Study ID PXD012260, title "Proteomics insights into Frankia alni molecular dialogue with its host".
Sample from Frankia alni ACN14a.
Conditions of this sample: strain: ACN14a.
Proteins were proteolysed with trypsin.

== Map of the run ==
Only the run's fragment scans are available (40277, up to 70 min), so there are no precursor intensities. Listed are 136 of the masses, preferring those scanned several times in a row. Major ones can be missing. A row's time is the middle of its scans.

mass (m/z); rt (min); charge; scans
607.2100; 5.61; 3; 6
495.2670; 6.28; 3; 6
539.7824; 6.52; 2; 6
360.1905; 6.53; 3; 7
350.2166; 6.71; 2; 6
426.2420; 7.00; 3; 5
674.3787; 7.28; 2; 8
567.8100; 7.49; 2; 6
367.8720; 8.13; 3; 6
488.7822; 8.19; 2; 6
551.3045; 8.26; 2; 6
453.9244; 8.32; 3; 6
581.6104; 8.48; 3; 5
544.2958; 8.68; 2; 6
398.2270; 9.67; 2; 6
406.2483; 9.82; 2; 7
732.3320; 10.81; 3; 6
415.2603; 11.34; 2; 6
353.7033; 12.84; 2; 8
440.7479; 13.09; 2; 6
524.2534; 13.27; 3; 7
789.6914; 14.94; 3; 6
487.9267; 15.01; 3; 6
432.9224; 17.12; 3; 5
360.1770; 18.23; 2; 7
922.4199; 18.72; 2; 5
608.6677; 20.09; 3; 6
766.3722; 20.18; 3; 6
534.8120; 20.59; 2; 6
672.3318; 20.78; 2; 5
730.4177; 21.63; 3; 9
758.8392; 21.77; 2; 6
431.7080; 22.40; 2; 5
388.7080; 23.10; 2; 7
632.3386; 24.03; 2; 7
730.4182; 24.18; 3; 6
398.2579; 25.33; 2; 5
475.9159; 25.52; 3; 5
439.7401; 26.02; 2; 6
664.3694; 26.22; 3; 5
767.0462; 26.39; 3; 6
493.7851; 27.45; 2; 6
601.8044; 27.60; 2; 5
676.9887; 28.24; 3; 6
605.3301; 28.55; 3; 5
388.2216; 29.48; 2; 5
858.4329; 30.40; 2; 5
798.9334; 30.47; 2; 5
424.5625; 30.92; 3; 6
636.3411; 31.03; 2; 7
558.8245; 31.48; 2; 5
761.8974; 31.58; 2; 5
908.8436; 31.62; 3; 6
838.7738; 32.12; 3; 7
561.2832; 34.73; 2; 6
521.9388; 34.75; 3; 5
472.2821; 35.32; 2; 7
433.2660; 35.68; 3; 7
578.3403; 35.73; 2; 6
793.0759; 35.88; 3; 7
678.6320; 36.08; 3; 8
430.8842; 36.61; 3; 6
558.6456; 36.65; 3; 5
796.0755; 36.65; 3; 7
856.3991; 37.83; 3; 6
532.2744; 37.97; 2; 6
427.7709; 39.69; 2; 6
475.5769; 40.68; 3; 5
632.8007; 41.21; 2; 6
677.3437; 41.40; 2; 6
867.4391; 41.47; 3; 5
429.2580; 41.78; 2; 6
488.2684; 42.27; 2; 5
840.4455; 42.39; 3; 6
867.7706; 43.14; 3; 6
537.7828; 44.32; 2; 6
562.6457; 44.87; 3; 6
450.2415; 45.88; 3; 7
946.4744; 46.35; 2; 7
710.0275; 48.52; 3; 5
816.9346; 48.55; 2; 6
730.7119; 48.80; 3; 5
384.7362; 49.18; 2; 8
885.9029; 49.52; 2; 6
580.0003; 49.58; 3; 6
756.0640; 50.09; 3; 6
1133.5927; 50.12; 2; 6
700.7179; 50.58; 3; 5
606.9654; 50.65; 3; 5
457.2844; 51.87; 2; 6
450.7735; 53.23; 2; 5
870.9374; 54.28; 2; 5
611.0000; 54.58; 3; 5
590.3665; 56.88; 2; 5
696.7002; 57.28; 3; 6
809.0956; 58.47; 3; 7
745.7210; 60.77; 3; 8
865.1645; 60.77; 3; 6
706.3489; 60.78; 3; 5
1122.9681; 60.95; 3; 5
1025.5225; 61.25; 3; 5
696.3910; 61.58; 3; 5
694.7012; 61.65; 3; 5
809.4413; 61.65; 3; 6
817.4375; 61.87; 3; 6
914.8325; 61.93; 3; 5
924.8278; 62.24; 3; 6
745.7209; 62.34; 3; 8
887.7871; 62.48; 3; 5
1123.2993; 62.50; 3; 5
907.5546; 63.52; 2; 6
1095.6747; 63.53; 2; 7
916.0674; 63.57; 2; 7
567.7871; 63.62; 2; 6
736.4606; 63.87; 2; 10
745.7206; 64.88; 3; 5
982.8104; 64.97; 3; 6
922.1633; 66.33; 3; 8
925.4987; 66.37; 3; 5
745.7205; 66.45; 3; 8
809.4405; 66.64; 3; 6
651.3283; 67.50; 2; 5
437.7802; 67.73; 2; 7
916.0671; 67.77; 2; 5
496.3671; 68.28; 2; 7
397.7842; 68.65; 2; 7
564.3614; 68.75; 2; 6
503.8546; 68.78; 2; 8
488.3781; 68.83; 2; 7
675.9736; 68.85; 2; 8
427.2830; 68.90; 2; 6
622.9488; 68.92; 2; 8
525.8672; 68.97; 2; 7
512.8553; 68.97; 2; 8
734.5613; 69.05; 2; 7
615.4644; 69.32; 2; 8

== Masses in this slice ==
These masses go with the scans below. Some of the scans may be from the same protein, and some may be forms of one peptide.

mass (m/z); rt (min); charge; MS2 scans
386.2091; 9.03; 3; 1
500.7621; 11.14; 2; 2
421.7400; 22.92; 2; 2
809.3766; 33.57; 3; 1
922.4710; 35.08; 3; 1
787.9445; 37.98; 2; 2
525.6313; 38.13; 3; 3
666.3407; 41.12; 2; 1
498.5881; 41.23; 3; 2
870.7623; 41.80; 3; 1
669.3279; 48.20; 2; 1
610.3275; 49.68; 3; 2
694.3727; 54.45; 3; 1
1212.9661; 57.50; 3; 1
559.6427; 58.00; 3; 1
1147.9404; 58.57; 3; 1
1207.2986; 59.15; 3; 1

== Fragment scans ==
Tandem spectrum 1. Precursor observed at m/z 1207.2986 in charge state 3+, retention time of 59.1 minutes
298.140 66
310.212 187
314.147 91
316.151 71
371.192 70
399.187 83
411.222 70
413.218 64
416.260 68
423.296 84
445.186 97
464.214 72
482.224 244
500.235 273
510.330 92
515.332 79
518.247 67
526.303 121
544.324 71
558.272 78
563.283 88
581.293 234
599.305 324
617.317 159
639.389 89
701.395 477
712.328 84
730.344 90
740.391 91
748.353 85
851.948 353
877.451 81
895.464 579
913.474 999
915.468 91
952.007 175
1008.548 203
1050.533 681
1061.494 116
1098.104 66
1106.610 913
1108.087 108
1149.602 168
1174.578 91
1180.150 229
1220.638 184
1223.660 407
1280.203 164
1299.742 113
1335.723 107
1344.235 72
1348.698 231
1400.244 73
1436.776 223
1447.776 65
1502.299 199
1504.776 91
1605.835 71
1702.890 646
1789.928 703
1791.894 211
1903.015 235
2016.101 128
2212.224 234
Call: DLSTTVMGQQISFPVLISPTGVQAVHPDGEVAVAR (99%)
Source protein: FMN-dependent alpha-hydroxy acid dehydrogenase (FRAAL3579, Q0RJT8)
Peak identities:
416.260  y4
515.332  y5
701.395  y7
913.474  y9
1050.533  y10
1149.602  y11
1220.638  y12
1348.698  y13
1447.776  y14
1504.776  y15
1605.835  y16
1702.890  y17
851.948  y17++
1789.928  y18
895.464  y18++
1903.015  y19
952.007  y19++
2016.101  y20
1008.548  y20++
2212.224  y22
1106.610  y22++
1180.150  y23++
1223.660  y24++
1280.203  y25++
1344.235  y26++
1436.776  y28++
1502.299  y29++
316.151  b3
518.247  b5
617.317  b6
748.353  b7
1061.494  b10
1174.578  b11
1098.104  y22-NH3++
1335.723  y26-NH3++
298.140  b3-H2O
399.187  b4-H2O
500.235  b5-H2O
599.305  b6-H2O
730.344  b7-H2O
310.212  internal-PVL
314.147  internal-GQQ
423.296  internal-PVLI
445.186  internal-MGQQ
510.330  internal-PVLIS

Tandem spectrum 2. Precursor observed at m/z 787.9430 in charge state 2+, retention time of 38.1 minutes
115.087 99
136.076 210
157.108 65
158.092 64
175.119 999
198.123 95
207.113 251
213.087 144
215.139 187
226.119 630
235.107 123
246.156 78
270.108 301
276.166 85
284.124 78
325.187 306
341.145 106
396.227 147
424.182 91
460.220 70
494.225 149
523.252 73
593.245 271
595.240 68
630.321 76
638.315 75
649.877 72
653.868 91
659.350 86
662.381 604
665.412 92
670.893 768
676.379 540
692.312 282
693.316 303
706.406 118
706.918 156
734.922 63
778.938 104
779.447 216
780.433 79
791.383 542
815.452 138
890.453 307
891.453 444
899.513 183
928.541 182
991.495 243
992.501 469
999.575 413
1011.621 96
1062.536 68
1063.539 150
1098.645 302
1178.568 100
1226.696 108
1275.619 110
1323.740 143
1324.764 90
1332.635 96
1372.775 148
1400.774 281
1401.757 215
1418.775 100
Call: YAPQVALRPGYLAR (99%)
Source protein: FMN-dependent alpha-hydroxy acid dehydrogenase (FRAAL3579, Q0RJT8)
Peak identities:
175.119  y1
246.156  y2
676.379  y6
670.893  y12++
706.406  y13++
235.107  b2
460.220  b4
630.321  b6
899.513  b8
1400.774  b13
157.108  y1-H2O
158.092  y1-NH3
659.350  y6-NH3
815.452  y7-NH3
928.541  y8-NH3
999.575  y9-NH3
1098.645  y10-NH3
1226.696  y11-NH3
1323.740  y12-NH3
662.381  y12-NH3++
207.113  a2
1372.775  a13
778.938  precursor-H2O++
198.123  internal-PQ-CO
226.119  internal-PQ
325.187  internal-PQV
396.227  internal-APQV
665.412  internal-PQVALR
136.076  imm. Y

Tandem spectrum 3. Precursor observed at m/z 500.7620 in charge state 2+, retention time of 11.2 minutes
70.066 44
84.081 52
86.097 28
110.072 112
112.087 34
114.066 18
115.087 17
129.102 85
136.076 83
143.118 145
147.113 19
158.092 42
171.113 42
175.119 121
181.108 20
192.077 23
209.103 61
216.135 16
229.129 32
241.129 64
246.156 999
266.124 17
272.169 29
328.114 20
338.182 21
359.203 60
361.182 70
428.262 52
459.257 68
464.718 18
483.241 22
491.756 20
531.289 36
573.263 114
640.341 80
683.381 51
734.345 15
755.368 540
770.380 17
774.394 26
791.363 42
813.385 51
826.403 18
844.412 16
Call: GITRPDDAR (99%)
Source protein: FMN-dependent alpha-hydroxy acid dehydrogenase (FRAAL3579, Q0RJT8)
Peak identities:
175.119  y1
246.156  y2
361.182  y3
573.263  y5
171.113  b2
428.262  b4
640.341  b6
755.368  b7
826.403  b8
158.092  y1-NH3
229.129  y2-NH3
813.385  y7-NH3
143.118  a2
491.756  precursor-H2O++
328.114  internal-PDD
70.066  imm. P
86.097  imm. L/I
112.087  imm. R-NH3

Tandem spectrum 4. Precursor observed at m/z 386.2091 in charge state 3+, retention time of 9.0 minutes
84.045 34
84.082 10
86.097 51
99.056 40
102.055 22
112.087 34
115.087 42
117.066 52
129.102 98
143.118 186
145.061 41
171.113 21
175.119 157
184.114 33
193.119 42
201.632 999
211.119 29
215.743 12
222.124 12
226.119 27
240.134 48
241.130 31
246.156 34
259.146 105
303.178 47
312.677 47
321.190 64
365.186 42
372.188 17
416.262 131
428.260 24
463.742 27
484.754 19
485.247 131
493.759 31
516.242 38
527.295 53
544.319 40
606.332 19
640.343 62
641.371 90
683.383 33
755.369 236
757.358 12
Relative to scan 3, this peptide measures about 156.10 Da heavier. Recurring here: scan 3's b2, b4, b6, b7 and y1.
Call: GITRPDDARR (75%)
Source protein: FMN-dependent alpha-hydroxy acid dehydrogenase (FRAAL3579, Q0RJT8), if the peptide is right
Peak identities:
175.119  y1
201.632  y3++
259.146  y4++
365.186  y6++
493.759  y8++
171.113  b2
428.260  b4
640.343  b6
755.369  b7
193.119  y3-NH3++
484.754  y8-H2O++
485.247  y8-NH3++
143.118  a2
86.097  imm. L/I
112.087  imm. R-NH3

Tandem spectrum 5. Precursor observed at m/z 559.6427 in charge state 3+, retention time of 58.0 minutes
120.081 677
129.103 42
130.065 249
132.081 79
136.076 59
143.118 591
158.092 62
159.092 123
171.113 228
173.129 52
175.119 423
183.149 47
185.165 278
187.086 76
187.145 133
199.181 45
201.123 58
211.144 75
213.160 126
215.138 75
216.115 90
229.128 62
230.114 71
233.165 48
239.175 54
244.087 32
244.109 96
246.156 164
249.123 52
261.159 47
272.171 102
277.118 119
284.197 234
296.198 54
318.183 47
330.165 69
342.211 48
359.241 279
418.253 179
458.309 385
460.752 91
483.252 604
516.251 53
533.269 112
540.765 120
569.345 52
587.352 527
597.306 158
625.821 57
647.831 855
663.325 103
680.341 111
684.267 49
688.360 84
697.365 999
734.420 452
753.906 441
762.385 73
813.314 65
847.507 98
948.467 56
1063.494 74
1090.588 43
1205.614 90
Call: GLIVTLDWVFDSRR (99%)
Source protein: FMN-dependent alpha-hydroxy acid dehydrogenase (FRAAL3579, Q0RJT8)
Peak identities:
175.119  y1
418.253  y3
483.252  y7++
540.765  y8++
597.306  y9++
647.831  y10++
697.365  y11++
753.906  y12++
171.113  b2
284.197  b3
158.092  y1-NH3
516.251  y4-NH3
663.325  y5-NH3
762.385  y6-NH3
948.467  y7-NH3
1063.494  y8-NH3
688.360  y11-H2O++
143.118  a2
173.129  internal-VT-CO
185.165  internal-IV-CO
187.145  internal-TL-CO
201.123  internal-VT
213.160  internal-IV
215.138  internal-TL
330.165  internal-TLD
120.081  imm. F
159.092  imm. W
Looks chimeric with: GWTQDGGELFEVLAR, 3+, precursor 559.95. Ions: b2 244.109, y2 246.156, y3 359.241, y4 458.309, y5 587.352, y6 734.420, y7 847.507, y10 1090.588, y11 1205.614

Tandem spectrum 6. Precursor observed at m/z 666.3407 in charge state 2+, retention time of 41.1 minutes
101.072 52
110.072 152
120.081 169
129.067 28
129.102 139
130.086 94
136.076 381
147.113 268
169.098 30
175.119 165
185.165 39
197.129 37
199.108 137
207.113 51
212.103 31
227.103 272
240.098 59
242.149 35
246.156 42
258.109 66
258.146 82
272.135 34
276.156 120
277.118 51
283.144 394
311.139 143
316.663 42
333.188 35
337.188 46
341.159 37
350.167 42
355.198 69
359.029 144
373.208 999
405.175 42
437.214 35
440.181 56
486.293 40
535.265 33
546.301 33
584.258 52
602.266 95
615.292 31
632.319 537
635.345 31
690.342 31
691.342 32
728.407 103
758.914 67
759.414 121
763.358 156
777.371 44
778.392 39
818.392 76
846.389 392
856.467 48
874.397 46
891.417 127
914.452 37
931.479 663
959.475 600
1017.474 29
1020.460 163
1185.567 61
Call: RDWGSPFIPEK (99%)
Source protein: FMN-dependent alpha-hydroxy acid dehydrogenase (FRAAL3579, Q0RJT8)
Peak identities:
147.113  y1
276.156  y2
373.208  y3
486.293  y4
272.135  b2
602.266  b5
350.167  b6++
846.389  b7
959.475  b8
1185.567  b10
129.102  y1-H2O
130.086  y1-NH3
258.146  y2-H2O
355.198  y3-H2O
584.258  b5-H2O
341.159  b6-H2O++
818.392  a7
931.479  a8
120.081  imm. F

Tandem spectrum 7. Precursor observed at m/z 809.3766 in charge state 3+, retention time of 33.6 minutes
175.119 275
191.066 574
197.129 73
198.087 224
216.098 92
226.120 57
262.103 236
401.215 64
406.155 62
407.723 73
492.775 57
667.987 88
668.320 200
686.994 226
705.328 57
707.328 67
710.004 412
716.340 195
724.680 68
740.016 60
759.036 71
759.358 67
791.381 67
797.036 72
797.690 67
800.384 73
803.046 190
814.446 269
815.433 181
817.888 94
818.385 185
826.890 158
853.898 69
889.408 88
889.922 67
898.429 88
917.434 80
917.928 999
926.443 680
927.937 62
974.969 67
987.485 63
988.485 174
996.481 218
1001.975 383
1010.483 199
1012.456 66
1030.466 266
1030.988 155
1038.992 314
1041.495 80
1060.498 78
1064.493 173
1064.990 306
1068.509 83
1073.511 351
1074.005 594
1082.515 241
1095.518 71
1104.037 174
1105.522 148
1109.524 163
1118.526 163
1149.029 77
Call: no peptide assigned

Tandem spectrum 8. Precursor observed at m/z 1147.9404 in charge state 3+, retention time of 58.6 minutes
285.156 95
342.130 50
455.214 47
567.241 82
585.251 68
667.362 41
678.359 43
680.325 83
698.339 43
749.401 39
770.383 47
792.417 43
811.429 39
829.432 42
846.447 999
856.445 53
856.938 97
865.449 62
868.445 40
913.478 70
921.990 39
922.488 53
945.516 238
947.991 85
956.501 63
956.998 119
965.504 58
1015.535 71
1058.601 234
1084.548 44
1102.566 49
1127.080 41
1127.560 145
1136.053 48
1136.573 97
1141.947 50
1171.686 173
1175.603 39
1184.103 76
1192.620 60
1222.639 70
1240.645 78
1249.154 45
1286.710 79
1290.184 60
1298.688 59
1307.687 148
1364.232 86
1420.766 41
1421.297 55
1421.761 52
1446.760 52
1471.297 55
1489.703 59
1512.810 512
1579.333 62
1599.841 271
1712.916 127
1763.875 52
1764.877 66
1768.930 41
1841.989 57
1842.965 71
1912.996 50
Call: QGVSETLLGLGHASLHELSPEDILVPAGFAIDR (99%)
Source protein: FMN-dependent alpha-hydroxy acid dehydrogenase (FRAAL3579, Q0RJT8)
Peak identities:
678.359  y6
749.401  y7
846.447  y8
945.516  y9
1058.601  y10
1171.686  y11
1286.710  y12
1512.810  y14
1599.841  y15
1712.916  y16
1222.639  y23++
1307.687  y25++
1364.232  y26++
1420.766  y27++
1471.297  y28++
1579.333  y30++
285.156  b3
865.449  b17++
1842.965  b18
921.990  b18++
965.504  b19++
1249.154  b24++
1298.688  b25++
585.251  b6-NH3
698.339  b7-NH3
811.429  b8-NH3
868.445  b9-NH3
1175.603  b12-NH3
1446.760  b15-NH3
792.417  b16-NH3++
856.445  b17-H2O++
856.938  b17-NH3++
913.478  b18-NH3++
1912.996  b19-NH3
956.501  b19-H2O++
956.998  b19-NH3++
1127.560  b22-NH3++
1184.103  b23-NH3++
1240.645  b24-NH3++
1290.184  b25-NH3++
1141.947  precursor-H2O+++
342.130  internal-PED
455.214  internal-PEDI
922.488  b18++ isotope

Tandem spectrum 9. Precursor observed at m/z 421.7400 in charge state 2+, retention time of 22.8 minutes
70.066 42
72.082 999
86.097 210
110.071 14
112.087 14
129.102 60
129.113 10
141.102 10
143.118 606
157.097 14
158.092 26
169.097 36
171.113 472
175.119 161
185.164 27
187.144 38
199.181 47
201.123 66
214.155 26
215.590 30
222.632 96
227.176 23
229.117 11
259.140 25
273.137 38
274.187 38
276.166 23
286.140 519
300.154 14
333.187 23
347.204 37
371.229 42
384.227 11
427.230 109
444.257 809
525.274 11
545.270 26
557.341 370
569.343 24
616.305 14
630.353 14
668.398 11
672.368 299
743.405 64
Call: VADLPATR (99%)
Source protein: FMN-dependent alpha-hydroxy acid dehydrogenase (FRAAL3579, Q0RJT8)
Peak identities:
175.119  y1
276.166  y2
347.204  y3
444.257  y4
222.632  y4++
557.341  y5
672.368  y6
743.405  y7
171.113  b2
286.140  b3
158.092  y1-NH3
259.140  y2-NH3
427.230  y4-NH3
143.118  a2
141.102  internal-PA-CO
169.097  internal-PA
201.123  internal-DL-CO
229.117  internal-DL
300.154  internal-ADL
70.066  imm. P
72.082  imm. V
86.097  imm. L/I
112.087  imm. R-NH3
129.113  imm. R

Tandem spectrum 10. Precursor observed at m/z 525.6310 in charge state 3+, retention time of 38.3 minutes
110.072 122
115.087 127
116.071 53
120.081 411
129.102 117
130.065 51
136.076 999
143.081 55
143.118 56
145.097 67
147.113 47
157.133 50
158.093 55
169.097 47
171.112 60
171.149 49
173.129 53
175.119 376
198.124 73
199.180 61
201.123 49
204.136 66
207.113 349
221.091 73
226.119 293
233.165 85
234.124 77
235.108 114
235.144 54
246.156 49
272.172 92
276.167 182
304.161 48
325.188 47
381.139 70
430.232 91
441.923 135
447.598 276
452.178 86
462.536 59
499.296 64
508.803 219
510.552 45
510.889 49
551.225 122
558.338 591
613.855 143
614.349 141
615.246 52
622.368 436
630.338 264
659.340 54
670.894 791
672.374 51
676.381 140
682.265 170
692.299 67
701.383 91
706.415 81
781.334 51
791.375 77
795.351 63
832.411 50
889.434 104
Same neutral mass as scan 2, in a different charge state and at about the same time. Recurring here: that scan's b2, y1, y2, y6, y12++ and y13++.
Call: YAPQVALRPGYLAR (99%)
Source protein: FMN-dependent alpha-hydroxy acid dehydrogenase (FRAAL3579, Q0RJT8)
Peak identities:
175.119  y1
246.156  y2
676.381  y6
508.803  y9++
558.338  y10++
622.368  y11++
670.894  y12++
447.598  y12+++
706.415  y13++
235.108  b2
158.093  y1-NH3
613.855  y11-NH3++
207.113  a2
143.118  internal-VA-CO
169.097  internal-AP
171.112  internal-VA
198.124  internal-PQ-CO
221.091  internal-GY
226.119  internal-PQ
325.188  internal-PQV
136.076  imm. Y

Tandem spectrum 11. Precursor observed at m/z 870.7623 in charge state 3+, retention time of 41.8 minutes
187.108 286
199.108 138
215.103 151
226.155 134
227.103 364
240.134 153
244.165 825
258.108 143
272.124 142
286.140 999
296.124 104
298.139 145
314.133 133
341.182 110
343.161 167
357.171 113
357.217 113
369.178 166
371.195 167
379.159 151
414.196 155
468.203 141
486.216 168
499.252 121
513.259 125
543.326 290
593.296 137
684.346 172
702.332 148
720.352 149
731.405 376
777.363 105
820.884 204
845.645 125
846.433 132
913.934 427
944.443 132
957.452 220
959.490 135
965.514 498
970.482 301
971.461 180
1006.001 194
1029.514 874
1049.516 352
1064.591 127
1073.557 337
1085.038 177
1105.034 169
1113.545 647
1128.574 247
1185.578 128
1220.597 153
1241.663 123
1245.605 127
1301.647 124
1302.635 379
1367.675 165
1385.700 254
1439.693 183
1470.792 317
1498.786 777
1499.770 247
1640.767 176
Call: AVDVGASAISVSNHGGN(+0.98)NLDSTPASIR (95%)
Source protein: FMN-dependent alpha-hydroxy acid dehydrogenase (FRAAL3579, Q0RJT8)
Peak identities:
543.326  y5
731.405  y7
846.433  y8
1073.557  y10
1245.605  y12
1302.635  y13
1439.693  y14
720.352  y14++
777.363  y15++
1640.767  y16
820.884  y16++
913.934  y18++
970.482  y19++
1006.001  y20++
1049.516  y21++
1085.038  y22++
1113.545  y23++
1220.597  y25++
286.140  b3
513.259  b6
1105.034  y23-NH3++
272.124  internal-DVG
343.161  internal-N(+0.98)NL
371.195  internal-VDVG

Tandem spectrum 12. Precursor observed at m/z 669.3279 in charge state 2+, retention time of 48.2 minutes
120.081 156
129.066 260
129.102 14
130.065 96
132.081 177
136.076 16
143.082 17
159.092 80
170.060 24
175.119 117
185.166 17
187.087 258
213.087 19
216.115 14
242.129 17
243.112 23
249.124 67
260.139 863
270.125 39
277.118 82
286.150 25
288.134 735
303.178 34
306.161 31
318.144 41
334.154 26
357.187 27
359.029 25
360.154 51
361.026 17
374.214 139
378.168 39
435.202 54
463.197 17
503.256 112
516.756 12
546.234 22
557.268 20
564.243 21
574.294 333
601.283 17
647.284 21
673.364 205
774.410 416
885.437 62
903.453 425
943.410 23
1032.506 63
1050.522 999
Call: TWFETVAEAQR (99%)
Source protein: FMN-dependent alpha-hydroxy acid dehydrogenase (FRAAL3579, Q0RJT8)
Peak identities:
175.119  y1
303.178  y2
374.214  y3
503.256  y4
574.294  y5
673.364  y6
774.410  y7
903.453  y8
1050.522  y9
288.134  b2
435.202  b3
564.243  b4
286.150  y2-NH3
357.187  y3-NH3
557.268  y5-NH3
885.437  y8-H2O
1032.506  y9-H2O
516.756  y9-H2O++
270.125  b2-H2O
546.234  b4-H2O
647.284  b5-H2O
260.139  a2
249.124  internal-FE-CO
277.118  internal-FE
306.161  internal-WF-CO
334.154  internal-WF
360.154  internal-FET-H2O
378.168  internal-FET
463.197  internal-WFE
120.081  imm. F
159.092  imm. W

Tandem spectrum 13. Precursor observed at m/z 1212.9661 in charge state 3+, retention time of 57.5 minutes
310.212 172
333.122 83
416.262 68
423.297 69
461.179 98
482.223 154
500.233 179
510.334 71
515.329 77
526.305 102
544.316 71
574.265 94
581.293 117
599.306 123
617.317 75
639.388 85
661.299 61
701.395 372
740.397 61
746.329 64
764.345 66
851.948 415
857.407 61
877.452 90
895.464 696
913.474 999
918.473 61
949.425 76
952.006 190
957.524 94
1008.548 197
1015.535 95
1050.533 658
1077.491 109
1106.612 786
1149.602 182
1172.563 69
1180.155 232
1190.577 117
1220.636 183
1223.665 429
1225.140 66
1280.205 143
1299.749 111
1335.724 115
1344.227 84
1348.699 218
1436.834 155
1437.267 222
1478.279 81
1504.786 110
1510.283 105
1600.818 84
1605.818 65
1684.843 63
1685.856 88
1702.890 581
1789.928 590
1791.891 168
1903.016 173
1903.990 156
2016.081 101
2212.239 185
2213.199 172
Call: DLSTTVM(+15.99)GQQISFPVLISPTGVQAVHPDGEVAVAR at M+1 (99%)
Source protein: FMN-dependent alpha-hydroxy acid dehydrogenase (FRAAL3579, Q0RJT8)
Peak identities:
416.262  y4
515.329  y5
701.395  y7
913.474  y9
1050.533  y10
1149.602  y11
1220.636  y12
1348.699  y13
1504.786  y15
1605.818  y16
1702.890  y17
851.948  y17++
1789.928  y18
895.464  y18++
1903.016  y19
952.006  y19++
2016.081  y20
1008.548  y20++
2212.239  y22
1106.612  y22++
1180.155  y23++
1223.665  y24++
1280.205  y25++
1344.227  y26++
1510.283  y29++
617.317  b6
764.345  b7
949.425  b9
1077.491  b10
1190.577  b11
1685.856  y17-NH3
1335.724  y26-NH3++
500.233  b5-H2O
599.306  b6-H2O
746.329  b7-H2O
1172.563  b11-H2O
310.212  internal-PVL
333.122  internal-M(+15.99)GQ
423.297  internal-PVLI
461.179  internal-M(+15.99)GQQ

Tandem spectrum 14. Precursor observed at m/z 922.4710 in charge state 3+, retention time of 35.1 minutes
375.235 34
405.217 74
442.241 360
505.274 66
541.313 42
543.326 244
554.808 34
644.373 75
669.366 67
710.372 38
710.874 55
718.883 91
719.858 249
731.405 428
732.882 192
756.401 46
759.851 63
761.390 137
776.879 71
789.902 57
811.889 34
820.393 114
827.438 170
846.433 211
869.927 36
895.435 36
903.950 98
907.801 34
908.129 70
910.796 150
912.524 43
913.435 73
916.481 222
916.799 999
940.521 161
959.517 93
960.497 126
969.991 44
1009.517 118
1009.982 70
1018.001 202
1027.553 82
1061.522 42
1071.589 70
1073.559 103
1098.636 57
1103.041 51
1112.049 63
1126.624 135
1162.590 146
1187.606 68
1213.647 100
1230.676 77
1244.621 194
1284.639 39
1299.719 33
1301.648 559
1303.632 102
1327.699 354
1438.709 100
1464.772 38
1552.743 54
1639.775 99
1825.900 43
Relative to scan 11, this peptide measures about 155.13 Da heavier. The peaks in common include that scan's y5, y7, y8 and y10. Moved by the same mass, divided by the ion's charge: that scan's y22++ to 1162.590 (y24++ here).
Call: RAVDVGASAISVSNHGGNNLDSTPASIR (99%)
Source protein: FMN-dependent alpha-hydroxy acid dehydrogenase (FRAAL3579, Q0RJT8)
Peak identities:
375.235  y3
543.326  y5
644.373  y6
731.405  y7
846.433  y8
959.517  y9
1073.559  y10
1187.606  y11
1244.621  y12
1301.648  y13
1438.709  y14
719.858  y14++
1552.743  y15
776.879  y15++
1639.775  y16
820.393  y16++
869.927  y17++
1825.900  y18
913.435  y18++
969.991  y19++
1162.590  y24++
442.241  b4
541.313  b5
669.366  b7
756.401  b8
827.438  b9
940.521  b10
1027.553  b11
1126.624  b12
1213.647  b13
1327.699  b14
1464.772  b15
732.882  b15++
761.390  b16++
789.902  b17++
903.950  b19++
960.497  b20++
1018.001  b21++
1061.522  b22++
1112.049  b23++
811.889  y16-NH3++
405.217  b9-H2O++
505.274  b11-H2O++
554.808  b12-H2O++
895.435  b19-NH3++
1103.041  b23-H2O++
912.524  a10
916.799  precursor-NH3+++

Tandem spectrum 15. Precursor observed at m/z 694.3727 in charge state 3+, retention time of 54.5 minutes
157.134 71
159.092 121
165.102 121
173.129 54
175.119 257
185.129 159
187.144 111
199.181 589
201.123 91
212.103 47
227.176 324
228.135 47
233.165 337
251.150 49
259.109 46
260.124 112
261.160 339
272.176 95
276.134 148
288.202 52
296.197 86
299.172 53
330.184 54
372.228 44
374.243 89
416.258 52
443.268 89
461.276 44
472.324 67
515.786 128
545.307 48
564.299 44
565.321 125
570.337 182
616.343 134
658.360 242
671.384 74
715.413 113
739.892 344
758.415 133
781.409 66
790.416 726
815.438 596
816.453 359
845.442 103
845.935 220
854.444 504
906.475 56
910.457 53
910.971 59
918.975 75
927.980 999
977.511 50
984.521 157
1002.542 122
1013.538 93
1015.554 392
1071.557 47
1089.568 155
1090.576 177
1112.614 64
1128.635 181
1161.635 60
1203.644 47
Call: LLFQTYWVGSREEILAR (90%)
Source protein: FMN-dependent alpha-hydroxy acid dehydrogenase (FRAAL3579, Q0RJT8)
Peak identities:
175.119  y1
472.324  y4
515.786  y9++
565.321  y10++
658.360  y11++
739.892  y12++
790.416  y13++
854.444  y14++
927.980  y15++
984.521  y16++
227.176  b2
374.243  b3
1013.538  y9-NH3
1112.614  y10-NH3
781.409  y13-H2O++
845.442  y14-H2O++
845.935  y14-NH3++
918.975  y15-H2O++
1090.576  b9-H2O
199.181  a2
157.134  internal-LA-CO
185.129  internal-LA
276.134  internal-FQ
159.092  imm. W
Looks chimeric with: LFLSLGSTPIANR, 2+, precursor 694.90. Ions: b2 261.160, b4 461.276, y5 570.337, y6 671.384, y7 758.415, y8 815.438, y10 1015.554, y11 1128.635

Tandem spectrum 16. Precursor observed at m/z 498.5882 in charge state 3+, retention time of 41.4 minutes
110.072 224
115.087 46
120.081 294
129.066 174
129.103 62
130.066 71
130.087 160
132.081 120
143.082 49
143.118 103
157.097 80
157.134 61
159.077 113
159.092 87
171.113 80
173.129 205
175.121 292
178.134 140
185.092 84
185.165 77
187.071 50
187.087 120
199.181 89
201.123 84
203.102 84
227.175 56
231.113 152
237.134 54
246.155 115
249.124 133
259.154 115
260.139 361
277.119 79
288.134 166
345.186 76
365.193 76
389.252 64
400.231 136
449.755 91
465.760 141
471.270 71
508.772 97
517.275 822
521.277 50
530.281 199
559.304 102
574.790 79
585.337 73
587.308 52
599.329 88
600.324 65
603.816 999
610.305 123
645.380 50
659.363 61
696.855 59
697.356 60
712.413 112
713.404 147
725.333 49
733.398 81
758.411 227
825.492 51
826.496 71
Compared with scan 12, the neutral mass is about 156.10 Da heavier. Shared peaks include that scan's b2 and y1. Moved by the same mass: that scan's y4 to 659.363 (y5 here).
Call: TWFETVAEAQRR (99%)
Source protein: FMN-dependent alpha-hydroxy acid dehydrogenase (FRAAL3579, Q0RJT8)
Peak identities:
175.121  y1
659.363  y5
465.760  y8++
530.281  y9++
603.816  y10++
696.855  y11++
288.134  b2
521.277  y9-H2O++
260.139  a2
120.081  imm. F
159.092  imm. W
697.356  y11++ isotope

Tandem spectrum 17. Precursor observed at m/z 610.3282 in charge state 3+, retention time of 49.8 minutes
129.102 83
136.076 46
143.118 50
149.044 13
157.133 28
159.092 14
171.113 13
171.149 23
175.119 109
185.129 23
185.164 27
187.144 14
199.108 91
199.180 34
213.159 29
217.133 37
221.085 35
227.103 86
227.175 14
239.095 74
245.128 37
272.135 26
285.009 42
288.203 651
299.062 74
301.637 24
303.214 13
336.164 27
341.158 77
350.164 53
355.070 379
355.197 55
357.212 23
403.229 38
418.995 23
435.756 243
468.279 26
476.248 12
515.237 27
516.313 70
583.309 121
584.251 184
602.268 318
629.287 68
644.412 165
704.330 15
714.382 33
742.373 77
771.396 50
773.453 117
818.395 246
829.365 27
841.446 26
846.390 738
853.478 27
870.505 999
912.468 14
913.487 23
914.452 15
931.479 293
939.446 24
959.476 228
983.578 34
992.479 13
Relative to scan 6, this peptide measures about 497.30 Da heavier. Shared peaks include that scan's b2, b5, b6++, b7 and b8. Moved by the same mass: scan 6's y1 to 644.412 (y5 here), y2 to 773.453 (y6 here), y3 to 870.505 (y7 here).
Call: RDWGSPFIPEKLDLR (99%)
Source protein: FMN-dependent alpha-hydroxy acid dehydrogenase (FRAAL3579, Q0RJT8)
Peak identities:
175.119  y1
288.203  y2
403.229  y3
516.313  y4
644.412  y5
773.453  y6
870.505  y7
435.756  y7++
272.135  b2
515.237  b4
602.268  b5
301.637  b5++
350.164  b6++
846.390  b7
959.476  b8
771.396  b13++
853.478  y7-NH3
341.158  b6-H2O++
829.365  b7-NH3
818.395  a7
931.479  a8
199.108  internal-PE-CO
217.133  internal-PF-CO
227.103  internal-PE
245.128  internal-PF
355.197  internal-PEK
357.212  internal-KLD
468.279  internal-IPEK
583.309  internal-PEKLD
159.092  imm. W

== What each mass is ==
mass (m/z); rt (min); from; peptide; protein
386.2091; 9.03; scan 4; GITRPDDARR (uncertain); FMN-dependent alpha-hydroxy acid dehydrogenase (Q0RJT8), if the peptide is right
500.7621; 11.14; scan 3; GITRPDDAR; FMN-dependent alpha-hydroxy acid dehydrogenase (Q0RJT8)
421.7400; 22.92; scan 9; VADLPATR; FMN-dependent alpha-hydroxy acid dehydrogenase (Q0RJT8)
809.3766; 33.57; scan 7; not assigned; -
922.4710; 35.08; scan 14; RAVDVGASAISVSNHGGNNLDSTPASIR; FMN-dependent alpha-hydroxy acid dehydrogenase (Q0RJT8)
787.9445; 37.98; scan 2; YAPQVALRPGYLAR; FMN-dependent alpha-hydroxy acid dehydrogenase (Q0RJT8)
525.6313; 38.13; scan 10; YAPQVALRPGYLAR; FMN-dependent alpha-hydroxy acid dehydrogenase (Q0RJT8)
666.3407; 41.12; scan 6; RDWGSPFIPEK; FMN-dependent alpha-hydroxy acid dehydrogenase (Q0RJT8)
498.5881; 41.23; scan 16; TWFETVAEAQRR; FMN-dependent alpha-hydroxy acid dehydrogenase (Q0RJT8)
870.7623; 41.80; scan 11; AVDVGASAISVSNHGGN(+0.98)NLDSTPASIR; FMN-dependent alpha-hydroxy acid dehydrogenase (Q0RJT8)
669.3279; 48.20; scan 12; TWFETVAEAQR; FMN-dependent alpha-hydroxy acid dehydrogenase (Q0RJT8)
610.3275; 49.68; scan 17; RDWGSPFIPEKLDLR; FMN-dependent alpha-hydroxy acid dehydrogenase (Q0RJT8)
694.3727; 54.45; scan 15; LLFQTYWVGSREEILAR; FMN-dependent alpha-hydroxy acid dehydrogenase (Q0RJT8)
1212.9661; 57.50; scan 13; DLSTTVM(+15.99)GQQISFPVLISPTGVQAVHPDGEVAVAR at M+1; FMN-dependent alpha-hydroxy acid dehydrogenase (Q0RJT8)
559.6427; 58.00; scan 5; GLIVTLDWVFDSRR; FMN-dependent alpha-hydroxy acid dehydrogenase (Q0RJT8)
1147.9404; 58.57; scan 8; QGVSETLLGLGHASLHELSPEDILVPAGFAIDR; FMN-dependent alpha-hydroxy acid dehydrogenase (Q0RJT8)
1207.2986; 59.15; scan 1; DLSTTVMGQQISFPVLISPTGVQAVHPDGEVAVAR; FMN-dependent alpha-hydroxy acid dehydrogenase (Q0RJT8)

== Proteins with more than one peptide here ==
- Scans 1, 2, 3, 5, 6, 8, 9, 10, 11, 12, 13, 14, 15, 16 and 17: 13 peptides of FMN-dependent alpha-hydroxy acid dehydrogenase (FRAAL3579, Q0RJT8). These scans cover residues 6-17, 56-98, 127-143, 154-181, 186-199, 257-293 and 358-390 of its 392 residues. Scan 4 may belong here too.